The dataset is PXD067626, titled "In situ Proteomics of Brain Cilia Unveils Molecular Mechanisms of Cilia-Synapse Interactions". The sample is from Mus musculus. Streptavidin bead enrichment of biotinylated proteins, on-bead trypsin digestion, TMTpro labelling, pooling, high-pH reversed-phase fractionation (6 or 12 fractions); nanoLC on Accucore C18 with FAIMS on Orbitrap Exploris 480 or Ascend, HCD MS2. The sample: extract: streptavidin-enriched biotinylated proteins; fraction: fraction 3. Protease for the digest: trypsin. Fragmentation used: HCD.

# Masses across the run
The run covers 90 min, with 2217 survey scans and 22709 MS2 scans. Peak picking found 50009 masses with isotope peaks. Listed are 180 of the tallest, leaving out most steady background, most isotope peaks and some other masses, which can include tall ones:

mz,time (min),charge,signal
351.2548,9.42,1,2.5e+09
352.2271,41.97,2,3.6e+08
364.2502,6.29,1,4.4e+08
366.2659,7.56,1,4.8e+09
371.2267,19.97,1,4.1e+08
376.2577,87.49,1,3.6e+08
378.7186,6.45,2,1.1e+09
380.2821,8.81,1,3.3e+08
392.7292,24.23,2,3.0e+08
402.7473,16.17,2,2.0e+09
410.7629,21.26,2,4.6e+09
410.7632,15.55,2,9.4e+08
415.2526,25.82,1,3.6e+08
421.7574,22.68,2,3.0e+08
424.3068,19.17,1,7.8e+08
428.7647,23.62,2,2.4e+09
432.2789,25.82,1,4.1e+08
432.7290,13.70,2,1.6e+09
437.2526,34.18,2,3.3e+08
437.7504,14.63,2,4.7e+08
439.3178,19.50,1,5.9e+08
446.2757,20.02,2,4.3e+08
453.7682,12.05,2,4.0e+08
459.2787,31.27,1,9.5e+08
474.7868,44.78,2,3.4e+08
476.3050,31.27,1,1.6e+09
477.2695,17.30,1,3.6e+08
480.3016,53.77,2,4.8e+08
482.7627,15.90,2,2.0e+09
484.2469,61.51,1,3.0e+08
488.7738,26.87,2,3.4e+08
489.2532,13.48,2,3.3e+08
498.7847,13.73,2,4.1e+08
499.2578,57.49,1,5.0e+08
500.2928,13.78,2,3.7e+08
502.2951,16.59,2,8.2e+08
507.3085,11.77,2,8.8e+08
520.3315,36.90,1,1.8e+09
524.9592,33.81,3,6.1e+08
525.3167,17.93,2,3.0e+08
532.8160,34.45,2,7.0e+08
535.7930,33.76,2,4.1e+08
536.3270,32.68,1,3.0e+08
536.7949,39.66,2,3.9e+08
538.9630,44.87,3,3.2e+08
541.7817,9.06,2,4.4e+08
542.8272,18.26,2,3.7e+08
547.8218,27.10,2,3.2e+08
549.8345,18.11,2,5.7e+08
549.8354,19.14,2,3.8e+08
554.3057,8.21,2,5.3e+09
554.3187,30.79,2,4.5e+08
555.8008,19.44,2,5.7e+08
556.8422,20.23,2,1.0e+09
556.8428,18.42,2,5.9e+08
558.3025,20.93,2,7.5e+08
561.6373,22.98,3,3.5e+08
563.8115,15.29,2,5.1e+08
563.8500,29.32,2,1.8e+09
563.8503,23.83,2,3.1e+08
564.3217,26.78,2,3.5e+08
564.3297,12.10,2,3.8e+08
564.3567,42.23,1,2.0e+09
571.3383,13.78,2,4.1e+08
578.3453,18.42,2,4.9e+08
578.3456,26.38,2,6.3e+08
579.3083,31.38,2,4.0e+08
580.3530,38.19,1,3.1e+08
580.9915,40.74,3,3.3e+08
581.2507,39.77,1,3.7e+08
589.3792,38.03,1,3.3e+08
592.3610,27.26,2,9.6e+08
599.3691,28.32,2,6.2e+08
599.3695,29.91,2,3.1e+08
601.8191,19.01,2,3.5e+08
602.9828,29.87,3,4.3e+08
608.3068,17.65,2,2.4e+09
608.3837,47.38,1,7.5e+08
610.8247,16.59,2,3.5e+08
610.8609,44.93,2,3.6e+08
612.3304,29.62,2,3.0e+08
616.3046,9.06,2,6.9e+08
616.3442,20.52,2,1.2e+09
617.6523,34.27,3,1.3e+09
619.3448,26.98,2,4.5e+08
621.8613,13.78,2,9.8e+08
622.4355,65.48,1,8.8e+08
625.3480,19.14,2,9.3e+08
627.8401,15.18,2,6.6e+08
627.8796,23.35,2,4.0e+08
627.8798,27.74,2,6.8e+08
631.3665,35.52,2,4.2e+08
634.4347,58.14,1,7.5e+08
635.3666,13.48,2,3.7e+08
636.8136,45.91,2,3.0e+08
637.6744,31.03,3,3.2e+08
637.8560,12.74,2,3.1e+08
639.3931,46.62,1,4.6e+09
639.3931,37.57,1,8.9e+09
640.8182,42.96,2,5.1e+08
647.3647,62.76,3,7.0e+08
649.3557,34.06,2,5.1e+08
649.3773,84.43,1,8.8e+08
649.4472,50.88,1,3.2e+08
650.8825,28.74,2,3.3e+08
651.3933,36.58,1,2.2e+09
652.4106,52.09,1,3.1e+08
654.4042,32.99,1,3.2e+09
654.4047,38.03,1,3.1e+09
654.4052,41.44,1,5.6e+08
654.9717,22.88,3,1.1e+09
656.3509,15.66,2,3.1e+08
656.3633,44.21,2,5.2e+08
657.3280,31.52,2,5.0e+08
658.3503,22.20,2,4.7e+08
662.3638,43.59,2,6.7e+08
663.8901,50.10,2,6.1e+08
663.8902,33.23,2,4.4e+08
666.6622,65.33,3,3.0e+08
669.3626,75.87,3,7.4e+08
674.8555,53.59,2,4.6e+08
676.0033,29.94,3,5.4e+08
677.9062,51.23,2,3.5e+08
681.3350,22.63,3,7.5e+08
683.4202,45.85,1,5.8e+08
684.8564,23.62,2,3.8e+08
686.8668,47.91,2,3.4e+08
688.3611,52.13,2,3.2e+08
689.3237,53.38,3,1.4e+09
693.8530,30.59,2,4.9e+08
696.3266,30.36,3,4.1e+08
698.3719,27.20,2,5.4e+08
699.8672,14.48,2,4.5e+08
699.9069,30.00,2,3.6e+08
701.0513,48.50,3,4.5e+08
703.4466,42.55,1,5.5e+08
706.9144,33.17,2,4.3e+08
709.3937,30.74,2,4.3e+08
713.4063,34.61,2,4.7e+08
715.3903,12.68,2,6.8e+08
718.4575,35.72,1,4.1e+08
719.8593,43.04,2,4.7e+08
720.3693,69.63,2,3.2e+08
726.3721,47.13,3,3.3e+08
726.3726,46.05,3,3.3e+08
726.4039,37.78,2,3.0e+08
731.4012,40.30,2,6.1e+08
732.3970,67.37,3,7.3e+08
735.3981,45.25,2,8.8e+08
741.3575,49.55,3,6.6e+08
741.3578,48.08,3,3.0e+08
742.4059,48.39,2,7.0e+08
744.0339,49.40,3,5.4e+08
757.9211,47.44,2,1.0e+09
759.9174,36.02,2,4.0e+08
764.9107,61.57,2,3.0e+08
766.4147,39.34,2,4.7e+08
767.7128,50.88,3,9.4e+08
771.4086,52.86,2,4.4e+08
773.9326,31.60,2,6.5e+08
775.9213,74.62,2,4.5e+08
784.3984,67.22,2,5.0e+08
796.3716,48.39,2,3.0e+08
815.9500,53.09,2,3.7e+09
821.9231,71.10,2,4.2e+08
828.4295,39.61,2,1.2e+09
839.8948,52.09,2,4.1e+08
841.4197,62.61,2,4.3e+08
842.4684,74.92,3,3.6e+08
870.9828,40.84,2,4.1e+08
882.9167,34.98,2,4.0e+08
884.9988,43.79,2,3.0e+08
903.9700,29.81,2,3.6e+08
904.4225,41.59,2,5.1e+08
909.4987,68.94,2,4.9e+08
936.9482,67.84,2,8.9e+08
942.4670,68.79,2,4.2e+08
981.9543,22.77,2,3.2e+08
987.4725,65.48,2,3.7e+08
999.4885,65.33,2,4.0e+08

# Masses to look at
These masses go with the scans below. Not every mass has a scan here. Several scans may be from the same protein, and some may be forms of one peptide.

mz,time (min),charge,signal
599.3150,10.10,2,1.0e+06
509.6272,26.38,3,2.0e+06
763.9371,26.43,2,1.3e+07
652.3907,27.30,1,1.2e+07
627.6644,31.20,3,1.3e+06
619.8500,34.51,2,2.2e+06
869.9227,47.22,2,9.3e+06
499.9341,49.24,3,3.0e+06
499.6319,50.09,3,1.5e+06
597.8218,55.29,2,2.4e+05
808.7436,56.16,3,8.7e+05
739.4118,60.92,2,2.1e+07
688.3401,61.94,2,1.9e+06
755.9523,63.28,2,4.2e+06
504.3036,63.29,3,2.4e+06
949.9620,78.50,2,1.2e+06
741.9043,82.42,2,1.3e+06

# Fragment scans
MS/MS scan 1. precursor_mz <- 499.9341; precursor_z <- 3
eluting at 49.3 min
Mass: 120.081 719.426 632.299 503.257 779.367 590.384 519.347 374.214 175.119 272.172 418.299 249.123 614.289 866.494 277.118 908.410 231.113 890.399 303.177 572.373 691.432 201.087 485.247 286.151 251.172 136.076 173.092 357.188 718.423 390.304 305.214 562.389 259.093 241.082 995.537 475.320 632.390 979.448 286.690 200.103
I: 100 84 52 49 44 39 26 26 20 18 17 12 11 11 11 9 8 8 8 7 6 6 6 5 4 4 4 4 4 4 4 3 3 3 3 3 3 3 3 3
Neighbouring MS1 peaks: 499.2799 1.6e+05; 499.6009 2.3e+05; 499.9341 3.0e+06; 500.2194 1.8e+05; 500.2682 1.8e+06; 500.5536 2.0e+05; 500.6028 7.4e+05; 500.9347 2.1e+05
What each peak is: y1 +R at 175.119 | y2 +Q at 303.177 | y3 +A at 374.214 | y4 +E at 503.257 | y5 +E at 632.299 | y6 +F at 779.367 | y7 +E at 908.410 | y8 +A at 979.448 | b1 +[+304.2071]-L at 418.299 | b2 +T at 519.347 | b3 +A at 590.384 | b4 +E at 719.426 | b5 +F at 866.494 | b6 +E at 995.537 | y2-NH3 at 286.151 | y3-NH3 at 357.188 | y4-H2O at 485.247 | y5-H2O at 614.289 | y7-H2O at 890.399 | b3-H2O at 572.373 | a1 at 390.304 | a3 at 562.389 | a4 at 691.432 | TA internal at 173.092 | AQ internal at 200.103 | AE internal at 201.087 | EE-H2O internal at 241.082 | EF-CO internal at 249.123 | EE internal at 259.093 | EF internal at 277.118 | immonium F at 120.081 | whole tag at 305.214
Best candidate: [+304.2071]-LTAEFEEAQR, probability 0.99
Source protein: Ribosome-binding protein 1 (Rrbp1, Q99PL5)

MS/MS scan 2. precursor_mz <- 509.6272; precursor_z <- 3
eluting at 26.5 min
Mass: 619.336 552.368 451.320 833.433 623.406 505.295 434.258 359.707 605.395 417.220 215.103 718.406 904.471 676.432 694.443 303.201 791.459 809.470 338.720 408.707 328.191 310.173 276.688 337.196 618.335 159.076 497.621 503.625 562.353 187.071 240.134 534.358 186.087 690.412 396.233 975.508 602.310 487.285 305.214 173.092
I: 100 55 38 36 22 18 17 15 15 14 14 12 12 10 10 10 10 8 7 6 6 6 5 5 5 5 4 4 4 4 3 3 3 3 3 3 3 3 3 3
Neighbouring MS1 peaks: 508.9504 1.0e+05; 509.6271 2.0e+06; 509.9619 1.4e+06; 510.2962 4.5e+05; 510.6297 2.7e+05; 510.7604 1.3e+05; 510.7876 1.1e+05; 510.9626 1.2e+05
What each peak is: y1 +K[+304.2071] at 451.320 | y2 +T at 552.368 | y2(2+) at 276.688 | y3 +A at 623.406 | y4 +A at 694.443 | y5 +D at 809.470 | b1 +[+304.2071]-E at 434.258 | b2 +A at 505.295 | b3 +N at 619.336 | b4 +V at 718.406 | b5 +D at 833.433 | b6 +A at 904.471 | b7 +A at 975.508 | y2-H2O at 534.358 | y3-H2O at 605.395 | y3-H2O(2+) at 303.201 | y4-H2O at 676.432 | y4-H2O(2+) at 338.720 | y5-H2O at 791.459 | y5-H2O(2+) at 396.233 | b2-H2O at 487.285 | b3-NH3 at 602.310 | a4 at 690.412 | p-H2O(3+) at 503.625 | DA-CO internal at 159.076 | AT internal at 173.092 | AN internal at 186.087 | DA internal at 187.071 | VD internal at 215.103 | whole tag at 305.214
Best candidate: [+304.2071]-EANVDAATK[+304.2071], probability 0.99
Source protein: Ankyrin-3 (Ank3, G5E8K5)

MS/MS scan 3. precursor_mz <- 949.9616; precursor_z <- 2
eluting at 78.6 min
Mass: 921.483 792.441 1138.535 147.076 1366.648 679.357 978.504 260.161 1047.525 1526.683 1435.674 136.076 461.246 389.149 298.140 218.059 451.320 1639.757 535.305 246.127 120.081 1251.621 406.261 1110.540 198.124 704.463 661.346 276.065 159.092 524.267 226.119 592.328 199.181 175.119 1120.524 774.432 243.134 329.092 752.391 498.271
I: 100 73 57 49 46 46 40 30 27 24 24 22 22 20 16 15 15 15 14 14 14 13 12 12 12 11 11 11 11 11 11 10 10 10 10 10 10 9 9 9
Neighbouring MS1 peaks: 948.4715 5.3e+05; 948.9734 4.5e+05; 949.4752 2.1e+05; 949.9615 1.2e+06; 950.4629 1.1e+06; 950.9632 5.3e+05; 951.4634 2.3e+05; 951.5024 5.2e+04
What each peak is: y1 +Q at 147.076 | y2 +L at 260.161 | b1 +[+304.2071]-T at 406.261 | b2 +E at 535.305 | b3 +G at 592.328 | b4 +S at 679.357 | b5 +L at 792.441 | b6 +E at 921.483 | b7 +G at 978.504 | b8 +C[+57.0215] at 1138.535 | b9 +L at 1251.621 | b10 +D at 1366.648 | b11 +C[+57.0215] at 1526.683 | b12 +L at 1639.757 | y2-NH3 at 243.134 | b4-H2O at 661.346 | b5-H2O at 774.432 | b8-H2O at 1120.524 | a8 at 1110.540 | GC[+57.0215] internal at 218.059 | DC[+57.0215] internal at 276.065 | C[+57.0215]LD internal at 389.149
Best candidate: [+304.2071]-TEGSLEGC[+57.0215]LDC[+57.0215]LLQ, probability 0.99
Source protein: Rap1 GTPase-GDP dissociation stimulator 1 (Rap1gds1, E9Q912)

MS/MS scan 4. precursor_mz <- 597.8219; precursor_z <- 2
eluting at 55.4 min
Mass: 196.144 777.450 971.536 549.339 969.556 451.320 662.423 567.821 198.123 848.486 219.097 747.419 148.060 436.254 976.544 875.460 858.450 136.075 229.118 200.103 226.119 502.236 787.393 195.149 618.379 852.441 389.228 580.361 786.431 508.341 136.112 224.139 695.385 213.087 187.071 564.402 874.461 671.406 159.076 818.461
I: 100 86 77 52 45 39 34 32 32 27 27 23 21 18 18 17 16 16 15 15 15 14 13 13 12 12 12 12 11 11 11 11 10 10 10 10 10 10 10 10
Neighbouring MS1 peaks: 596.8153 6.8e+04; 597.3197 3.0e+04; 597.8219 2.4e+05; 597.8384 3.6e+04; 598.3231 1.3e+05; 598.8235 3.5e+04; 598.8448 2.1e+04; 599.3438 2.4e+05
What each peak is: y1 +E at 148.060 | y2 +A at 219.097 | b1 +[+304.2071]-M at 436.254 | b2 +L at 549.339 | b3 +I at 662.423 | b4 +D at 777.450 | b5 +A at 848.486 | b6 +Q at 976.544
Best candidate: [+304.2071]-MLIDAQAE, probability 0.99
Source protein: Rap1 GTPase-GDP dissociation stimulator 1 (Rap1gds1, E9Q912)

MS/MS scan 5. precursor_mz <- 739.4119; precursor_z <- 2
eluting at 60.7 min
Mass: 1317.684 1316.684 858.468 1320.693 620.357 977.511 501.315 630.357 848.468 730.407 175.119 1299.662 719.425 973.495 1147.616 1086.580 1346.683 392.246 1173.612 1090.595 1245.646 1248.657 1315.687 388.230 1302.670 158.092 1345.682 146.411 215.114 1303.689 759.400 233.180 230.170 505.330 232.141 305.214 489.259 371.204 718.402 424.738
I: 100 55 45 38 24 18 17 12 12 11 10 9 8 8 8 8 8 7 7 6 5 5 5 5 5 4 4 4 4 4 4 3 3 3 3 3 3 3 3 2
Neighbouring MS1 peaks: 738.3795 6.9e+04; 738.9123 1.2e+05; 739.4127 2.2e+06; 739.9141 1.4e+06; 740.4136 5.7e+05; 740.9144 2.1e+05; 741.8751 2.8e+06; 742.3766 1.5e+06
What each peak is: y1 +R at 175.119 | y2 +G at 232.141 | y4 +GV at 388.230 | y5 +L at 501.315 | y6 +E at 630.357 | y7 +E at 759.400 | y8 +V at 858.468 | y9 +D at 973.495 | y10 +I at 1086.580 | b1 +[+304.2071]-S at 392.246 | b2 +I at 505.330 | b3 +D at 620.357 | b4 +V at 719.425 | b5 +E at 848.468 | b6 +E at 977.511 | b7 +L at 1090.595 | b8 +G at 1147.616 | y1-NH3 at 158.092 | y2-NH3 at 215.114 | y4-NH3 at 371.204 | p-H2O(2+) at 730.407 | whole tag at 305.214
Best candidate: [+304.2071]-SIDVEELGVGR, probability 0.99
Source protein: Small G protein signaling modulator 2 (Sgsm2, Q80U12)

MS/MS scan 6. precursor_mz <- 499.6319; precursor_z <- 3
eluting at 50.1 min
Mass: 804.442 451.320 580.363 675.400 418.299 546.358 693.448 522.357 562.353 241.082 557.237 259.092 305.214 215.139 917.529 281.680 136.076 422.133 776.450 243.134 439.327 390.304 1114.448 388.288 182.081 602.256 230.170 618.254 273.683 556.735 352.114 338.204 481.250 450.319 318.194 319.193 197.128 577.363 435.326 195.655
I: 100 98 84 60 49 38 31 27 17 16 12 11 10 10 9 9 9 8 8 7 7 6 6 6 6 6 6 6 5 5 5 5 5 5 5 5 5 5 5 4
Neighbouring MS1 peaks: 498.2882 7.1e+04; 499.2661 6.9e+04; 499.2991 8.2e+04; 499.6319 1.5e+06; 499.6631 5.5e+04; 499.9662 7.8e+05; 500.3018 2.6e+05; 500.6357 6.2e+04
What each peak is: y1 +K[+304.2071] at 451.320 | y2 +E at 580.363 | y3 +L at 693.448 | b1 +[+304.2071]-I at 418.299 | b2 +Q at 546.358 | b3 +E at 675.400 | b4 +E at 804.442 | b5 +L at 917.529 | y2-H2O at 562.353 | y2-H2O(2+) at 281.680 | a1 at 390.304 | a4 at 776.450 | EL-CO internal at 215.139 | EE-H2O internal at 241.082 | EL internal at 243.134 | EE internal at 259.092 | whole tag at 305.214
Best candidate: [+304.2071]-IQEELEK[+304.2071], probability 0.50; else [+304.2071]-LQEELEK[+304.2071], probability 0.50
The I/L forms fit the peaks equally well.
Source protein: Ribosome-binding protein 1 (Rrbp1, Q99PL5) (or a close relative)

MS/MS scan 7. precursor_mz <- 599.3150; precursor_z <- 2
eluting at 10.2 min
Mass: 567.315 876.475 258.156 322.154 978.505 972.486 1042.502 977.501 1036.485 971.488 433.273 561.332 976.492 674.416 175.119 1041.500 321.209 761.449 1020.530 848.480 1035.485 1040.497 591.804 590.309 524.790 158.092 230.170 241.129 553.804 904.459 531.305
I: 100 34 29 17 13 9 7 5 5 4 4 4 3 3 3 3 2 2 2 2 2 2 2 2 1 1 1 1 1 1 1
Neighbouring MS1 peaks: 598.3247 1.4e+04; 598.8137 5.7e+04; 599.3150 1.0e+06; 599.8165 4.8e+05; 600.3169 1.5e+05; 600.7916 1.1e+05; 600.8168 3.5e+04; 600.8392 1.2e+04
What each peak is: y1 +R at 175.119 | y2 +M[+15.9949] at 322.154 | b1 +[+304.2071]-Q at 433.273 | b2 +Q at 561.332 | b3 +L at 674.416 | b4 +S at 761.449 | b5 +D at 876.475 | y1-NH3 at 158.092 | y2-CH4SO at 258.156 | a5 at 848.480 | p-CH4SO(2+) at 567.315 | p-H2O(2+) at 590.309
Best candidate: [+304.2071]-QQLSDM[+15.9949]R, probability 0.99
Source protein: Ribosome-binding protein 1 (Rrbp1, Q99PL5)

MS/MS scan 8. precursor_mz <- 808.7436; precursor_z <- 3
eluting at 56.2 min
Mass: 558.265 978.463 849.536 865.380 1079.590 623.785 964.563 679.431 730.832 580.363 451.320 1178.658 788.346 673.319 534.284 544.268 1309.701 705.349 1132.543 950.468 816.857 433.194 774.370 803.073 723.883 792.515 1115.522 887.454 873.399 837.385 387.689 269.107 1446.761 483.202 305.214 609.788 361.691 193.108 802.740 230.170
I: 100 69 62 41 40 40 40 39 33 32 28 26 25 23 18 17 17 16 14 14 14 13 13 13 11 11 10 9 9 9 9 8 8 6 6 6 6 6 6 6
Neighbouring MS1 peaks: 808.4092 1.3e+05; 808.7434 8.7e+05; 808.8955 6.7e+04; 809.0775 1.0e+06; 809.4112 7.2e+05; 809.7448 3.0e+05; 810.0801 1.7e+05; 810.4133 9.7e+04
What each peak is: y1 +K[+304.2071] at 451.320 | y2 +E at 580.363 | y3 +V at 679.431 | y4 +I at 792.515 | y5 +G at 849.536 | y6 +N[+0.9840] at 964.563 | y7 +D at 1079.590 | y8 +V at 1178.658 | y9 +M at 1309.701 | y10 +H at 1446.761 | y10(2+) at 723.883 | b2 +[+304.2071]-ND at 534.284 | b4 +GN at 705.349 | b5 +C[+57.0215] at 865.380 | b6 +I at 978.463 | b7 +H at 1115.522 | b7(2+) at 558.265 | b8(2+) +M at 623.785 | b9(2+) +V at 673.319 | b10(2+) +D at 730.832 | b11(2+) +N[+0.9840] at 788.346 | b12(2+) +G at 816.857 | b13(2+) +I at 873.399 | a5 at 837.385 | a6 at 950.468 | p-H2O(3+) at 802.740 | p-NH3(3+) at 803.073 | HM internal at 269.107 | HMVD internal at 483.202 | whole tag at 305.214
Best candidate: [+304.2071]-NDGNC[+57.0215]IHMVDN[+0.9840]GIVEK[+304.2071], probability 0.99
Source protein: Rap1 GTPase-GDP dissociation stimulator 1 (Rap1gds1, E9Q912)

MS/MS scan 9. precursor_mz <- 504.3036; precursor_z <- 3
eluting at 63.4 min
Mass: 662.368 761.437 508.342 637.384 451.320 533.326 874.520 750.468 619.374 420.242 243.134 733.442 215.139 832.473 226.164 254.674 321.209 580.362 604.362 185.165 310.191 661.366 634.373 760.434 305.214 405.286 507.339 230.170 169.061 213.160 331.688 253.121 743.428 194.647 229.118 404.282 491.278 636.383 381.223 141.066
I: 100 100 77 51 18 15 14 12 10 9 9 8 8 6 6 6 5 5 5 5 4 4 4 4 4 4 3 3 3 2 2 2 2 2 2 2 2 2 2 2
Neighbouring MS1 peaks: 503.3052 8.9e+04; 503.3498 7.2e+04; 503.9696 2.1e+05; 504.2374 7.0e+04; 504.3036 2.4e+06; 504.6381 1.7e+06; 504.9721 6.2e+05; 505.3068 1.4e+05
What each peak is: y1 +K[+304.2071] at 451.320 | y1(2+) at 226.164 | y2 +G at 508.342 | y2(2+) at 254.674 | y3 +E at 637.384 | y4 +L at 750.468 | b1 +[+304.2071]-D at 420.242 | b2 +I at 533.326 | b3 +E at 662.368 | b4 +V at 761.437 | b5 +L at 874.520 | y3-H2O at 619.374 | y3-H2O(2+) at 310.191 | y4-NH3 at 733.442 | b4-H2O at 743.428 | a3 at 634.373 | VL-CO internal at 185.165 | VL internal at 213.160 | IE-CO internal at 215.139 | EV internal at 229.118 | IE internal at 243.134 | whole tag at 305.214
Best candidate: [+304.2071]-DIEVLEGK[+304.2071], probability 0.99
Source protein: Ankyrin-3 (Ank3, G5E8K5)

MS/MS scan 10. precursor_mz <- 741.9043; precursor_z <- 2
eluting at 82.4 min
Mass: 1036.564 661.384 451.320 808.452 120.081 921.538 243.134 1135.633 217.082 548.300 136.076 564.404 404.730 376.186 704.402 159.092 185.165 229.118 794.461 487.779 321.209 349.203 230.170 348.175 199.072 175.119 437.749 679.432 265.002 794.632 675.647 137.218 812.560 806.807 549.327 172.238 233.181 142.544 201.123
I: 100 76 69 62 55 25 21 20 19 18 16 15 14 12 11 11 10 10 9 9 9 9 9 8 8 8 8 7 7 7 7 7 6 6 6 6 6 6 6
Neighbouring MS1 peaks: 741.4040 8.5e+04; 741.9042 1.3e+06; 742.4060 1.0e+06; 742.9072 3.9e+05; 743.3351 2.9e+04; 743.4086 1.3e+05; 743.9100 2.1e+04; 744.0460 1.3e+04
What each peak is: y3 +LES at 348.175 | b2 +[+304.2071]-NE at 548.300 | b3 +L at 661.384 | b4 +F at 808.452 | b5 +L at 921.538 | b6 +D at 1036.564 | b7 +V at 1135.633 | y2-H2O at 217.082 | LD-CO internal at 201.123 | LD internal at 229.118 | EL internal at 243.134 | FLD internal at 376.186 | immonium F at 120.081
Best candidate: [+304.2071]-NELFLDVLES, probability 0.99
Source protein: AP-2 complex subunit mu (Ap2m1, P84091)

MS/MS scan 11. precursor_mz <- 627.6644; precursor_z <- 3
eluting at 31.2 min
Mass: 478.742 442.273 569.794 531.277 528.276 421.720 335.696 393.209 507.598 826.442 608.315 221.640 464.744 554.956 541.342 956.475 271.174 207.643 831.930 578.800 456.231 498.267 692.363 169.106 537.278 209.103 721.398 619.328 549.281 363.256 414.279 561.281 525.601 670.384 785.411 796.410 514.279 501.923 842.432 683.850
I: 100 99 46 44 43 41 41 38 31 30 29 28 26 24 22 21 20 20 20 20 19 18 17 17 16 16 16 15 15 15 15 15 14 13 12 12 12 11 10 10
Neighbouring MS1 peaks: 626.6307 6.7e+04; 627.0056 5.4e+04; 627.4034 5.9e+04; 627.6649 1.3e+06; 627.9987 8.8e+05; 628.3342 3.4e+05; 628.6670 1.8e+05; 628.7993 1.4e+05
What each peak is: y5 at 498.267 | y8 +TVQ at 826.442 | b1 +[+304.2071]-H at 442.273 | b1(2+) at 221.640 | b2 +V at 541.342 | b2(2+) at 271.174 | b3 +E at 670.384 | b3(2+) at 335.696 | b4 +D at 785.411 | b4(2+) at 393.209 | b5 +G at 842.432 | b5(2+) at 421.720 | b6 +N at 956.475 | b6(2+) at 478.742 | b7(2+) +V at 528.276 | b8(2+) +T at 578.800 | b10(2+) +VQ at 692.363 | b12(2+) +HA at 796.410 | b13(2+) +A at 831.930 | y6-H2O at 608.315 | b8-H2O(2+) at 569.794 | b9-H2O(2+) at 619.328 | b10-NH3(2+) at 683.850 | a1 at 414.279 | HA internal at 209.103
Best candidate: [+304.2071]-HVEDGNVTVQHAALS, probability 0.99
Source protein: Rap1 GTPase-GDP dissociation stimulator 1 (Rap1gds1, E9Q912)

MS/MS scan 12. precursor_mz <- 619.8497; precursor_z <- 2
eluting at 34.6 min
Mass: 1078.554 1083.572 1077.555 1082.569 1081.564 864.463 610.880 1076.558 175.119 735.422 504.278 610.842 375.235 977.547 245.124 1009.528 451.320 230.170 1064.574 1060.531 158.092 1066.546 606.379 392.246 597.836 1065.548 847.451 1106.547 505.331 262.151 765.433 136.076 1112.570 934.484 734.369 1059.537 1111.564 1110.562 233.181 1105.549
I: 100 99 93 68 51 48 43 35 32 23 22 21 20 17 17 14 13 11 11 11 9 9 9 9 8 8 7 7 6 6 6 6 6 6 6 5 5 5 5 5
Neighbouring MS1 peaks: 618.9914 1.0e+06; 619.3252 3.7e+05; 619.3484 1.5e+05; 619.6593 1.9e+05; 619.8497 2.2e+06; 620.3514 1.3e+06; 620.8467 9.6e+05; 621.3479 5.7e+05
What each peak is: y1 +R at 175.119 | y2 +S at 262.151 | y3 +I at 375.235 | y4 +E at 504.278 | y6 +TE at 734.369 | y7 +L at 847.451 | b1 +[+304.2071]-S at 392.246 | b2 +L at 505.331 | b3 +T at 606.379 | b4 +E at 735.422 | b5 +E at 864.463 | b6 +I at 977.547 | b7 +S at 1064.574 | y1-NH3 at 158.092 | y2-NH3 at 245.124 | p-H2O(2+) at 610.842
Best candidate: [+304.2071]-SLTEEISR, probability 0.99
Source protein: Protein ERGIC-53 (Lman1, Q9D0F3)

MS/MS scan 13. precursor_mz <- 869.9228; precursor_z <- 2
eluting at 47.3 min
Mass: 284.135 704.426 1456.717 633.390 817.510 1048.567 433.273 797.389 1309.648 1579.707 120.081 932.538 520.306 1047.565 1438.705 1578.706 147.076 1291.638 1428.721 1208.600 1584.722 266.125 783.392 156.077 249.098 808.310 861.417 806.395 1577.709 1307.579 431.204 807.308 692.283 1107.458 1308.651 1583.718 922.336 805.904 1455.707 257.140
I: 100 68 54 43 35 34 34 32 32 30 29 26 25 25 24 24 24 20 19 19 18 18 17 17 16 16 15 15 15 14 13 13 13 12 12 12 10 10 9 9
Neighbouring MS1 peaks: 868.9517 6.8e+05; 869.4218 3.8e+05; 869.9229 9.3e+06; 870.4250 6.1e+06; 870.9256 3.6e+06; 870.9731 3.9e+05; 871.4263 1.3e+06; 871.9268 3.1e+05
What each peak is: y1 +Q at 147.076 | y2 +H at 284.135 | y3 +F at 431.204 | y5 +C[+57.0215]T at 692.283 | y6 +D at 807.308 | y7 +D at 922.336 | b1 +[+304.2071]-Q at 433.273 | b2 +S at 520.306 | b3 +I at 633.390 | b4 +A at 704.426 | b5 +I at 817.510 | b6 +D at 932.538 | b7 +D at 1047.565 | b9 +C[+57.0215]T at 1308.651 | b10 +F at 1455.707 | y2-H2O at 266.125 | p-NH3(2+) at 861.417 | immonium F at 120.081
Best candidate: [+304.2071]-QSIAIDDC[+57.0215]TFHQ, probability 0.99
Source protein: AP-2 complex subunit mu (Ap2m1, P84091)

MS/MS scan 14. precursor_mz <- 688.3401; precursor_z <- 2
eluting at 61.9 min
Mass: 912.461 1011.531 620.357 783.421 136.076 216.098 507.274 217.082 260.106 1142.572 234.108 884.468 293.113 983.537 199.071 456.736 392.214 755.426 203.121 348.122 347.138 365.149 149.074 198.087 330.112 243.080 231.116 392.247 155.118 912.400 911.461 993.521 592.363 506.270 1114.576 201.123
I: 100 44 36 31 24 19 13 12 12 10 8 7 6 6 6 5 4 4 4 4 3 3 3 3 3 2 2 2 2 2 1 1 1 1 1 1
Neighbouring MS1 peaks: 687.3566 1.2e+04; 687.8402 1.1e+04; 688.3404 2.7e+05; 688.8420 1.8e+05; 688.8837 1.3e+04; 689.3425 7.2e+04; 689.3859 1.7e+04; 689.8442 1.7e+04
What each peak is: y2 +QS at 234.108 | y3 +M at 365.149 | b1 +[+304.2071]-S at 392.247 | b2 +D at 507.274 | b3 +L at 620.357 | b4 +Y at 783.421 | b5 +E at 912.461 | b6 +V at 1011.531 | b7 +M at 1142.572 | y2-H2O at 216.098 | y2-NH3 at 217.082 | y3-H2O at 347.138 | y3-NH3 at 348.122 | b6-H2O at 993.521 | a3 at 592.363 | a4 at 755.426 | a5 at 884.468 | a6 at 983.537 | a7 at 1114.576 | VM-CO internal at 203.121 | VM internal at 231.116 | MQ internal at 260.106 | YE internal at 293.113 | immonium Y at 136.076
Best candidate: [+304.2071]-SDLYEVMQS, probability 0.99
Source protein: Trifunctional purine biosynthetic protein adenosine-3 (Gart, Q64737)

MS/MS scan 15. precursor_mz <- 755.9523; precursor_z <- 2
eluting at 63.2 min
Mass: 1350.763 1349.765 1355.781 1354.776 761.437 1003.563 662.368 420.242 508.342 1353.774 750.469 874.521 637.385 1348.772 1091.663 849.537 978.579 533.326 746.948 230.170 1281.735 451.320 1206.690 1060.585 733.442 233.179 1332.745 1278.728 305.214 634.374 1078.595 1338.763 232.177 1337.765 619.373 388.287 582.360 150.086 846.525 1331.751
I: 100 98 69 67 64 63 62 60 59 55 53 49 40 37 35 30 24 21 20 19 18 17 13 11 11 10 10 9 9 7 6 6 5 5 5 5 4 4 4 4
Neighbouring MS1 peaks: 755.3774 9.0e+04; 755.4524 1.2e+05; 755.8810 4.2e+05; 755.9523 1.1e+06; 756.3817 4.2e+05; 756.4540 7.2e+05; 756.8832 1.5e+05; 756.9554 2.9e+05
The same neutral mass as scan 9, in a different charge state and at about the same time. The peaks in common include scan 9's b2, b3, b4, b5, y1, y2, y3 and y4.
What each peak is: y1 +K[+304.2071] at 451.320 | y2 +G at 508.342 | y3 +E at 637.385 | y4 +L at 750.469 | y5 +V at 849.537 | y6 +E at 978.579 | y7 +I at 1091.663 | b1 +[+304.2071]-D at 420.242 | b2 +I at 533.326 | b3 +E at 662.368 | b4 +V at 761.437 | b5 +L at 874.521 | b6 +E at 1003.563 | b7 +G at 1060.585 | y3-H2O at 619.373 | y4-NH3 at 733.442 | a3 at 634.374 | a5 at 846.525 | p-H2O(2+) at 746.948 | whole tag at 305.214
Best candidate: [+304.2071]-DIEVLEGK[+304.2071], probability 0.99
Source protein: Ankyrin-3 (Ank3, G5E8K5)

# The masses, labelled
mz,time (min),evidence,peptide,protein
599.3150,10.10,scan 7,[+304.2071]-QQLSDM[+15.9949]R,Rrbp1
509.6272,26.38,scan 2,[+304.2071]-EANVDAATK[+304.2071],Ank3
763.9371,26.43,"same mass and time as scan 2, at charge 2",[+304.2071]-EANVDAATK[+304.2071],Ank3
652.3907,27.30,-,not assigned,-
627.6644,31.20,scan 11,[+304.2071]-HVEDGNVTVQHAALS,Rap1gds1
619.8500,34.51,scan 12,[+304.2071]-SLTEEISR,Lman1
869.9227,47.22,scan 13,[+304.2071]-QSIAIDDC[+57.0215]TFHQ,Ap2m1
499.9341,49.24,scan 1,[+304.2071]-LTAEFEEAQR,Rrbp1
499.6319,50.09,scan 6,[+304.2071]-IQEELEK[+304.2071] (I or L uncertain),Rrbp1 (or a close relative)
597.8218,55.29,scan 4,[+304.2071]-MLIDAQAE,Rap1gds1
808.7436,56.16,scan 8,[+304.2071]-NDGNC[+57.0215]IHMVDN[+0.9840]GIVEK[+304.2071],Rap1gds1
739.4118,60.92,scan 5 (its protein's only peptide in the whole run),[+304.2071]-SIDVEELGVGR,Sgsm2 (rests on one peptide)
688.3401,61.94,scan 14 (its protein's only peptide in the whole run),[+304.2071]-SDLYEVMQS,Gart (rests on one peptide)
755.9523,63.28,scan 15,[+304.2071]-DIEVLEGK[+304.2071],Ank3
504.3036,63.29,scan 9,[+304.2071]-DIEVLEGK[+304.2071],Ank3
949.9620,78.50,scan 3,[+304.2071]-TEGSLEGC[+57.0215]LDC[+57.0215]LLQ,Rap1gds1
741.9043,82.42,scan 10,[+304.2071]-NELFLDVLES,Ap2m1

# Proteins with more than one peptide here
- Scans 1, 6 and 7: 3 peptides of Ribosome-binding protein 1 (Rrbp1, Q99PL5). These scans cover residues 1455-1461, 1506-1515 and 1520-1526 of its 1605 residues. 1 of the peptides could also come from a close relative.
- Scans 2, 9 and 15: 2 peptides of Ankyrin-3 (Ank3, G5E8K5). These scans cover residues 80-88 and 1357-1364 of its 1961 residues.
- Scans 3, 4, 8 and 11: 4 peptides of Rap1 GTPase-GDP dissociation stimulator 1 (Rap1gds1, E9Q912). These scans cover residues 19-32, 346-361, 369-383 and 428-435 of its 607 residues.
- Scans 10 and 13: 2 peptides of AP-2 complex subunit mu (Ap2m1, P84091). These scans cover residues 171-180 and 239-250 of its 435 residues.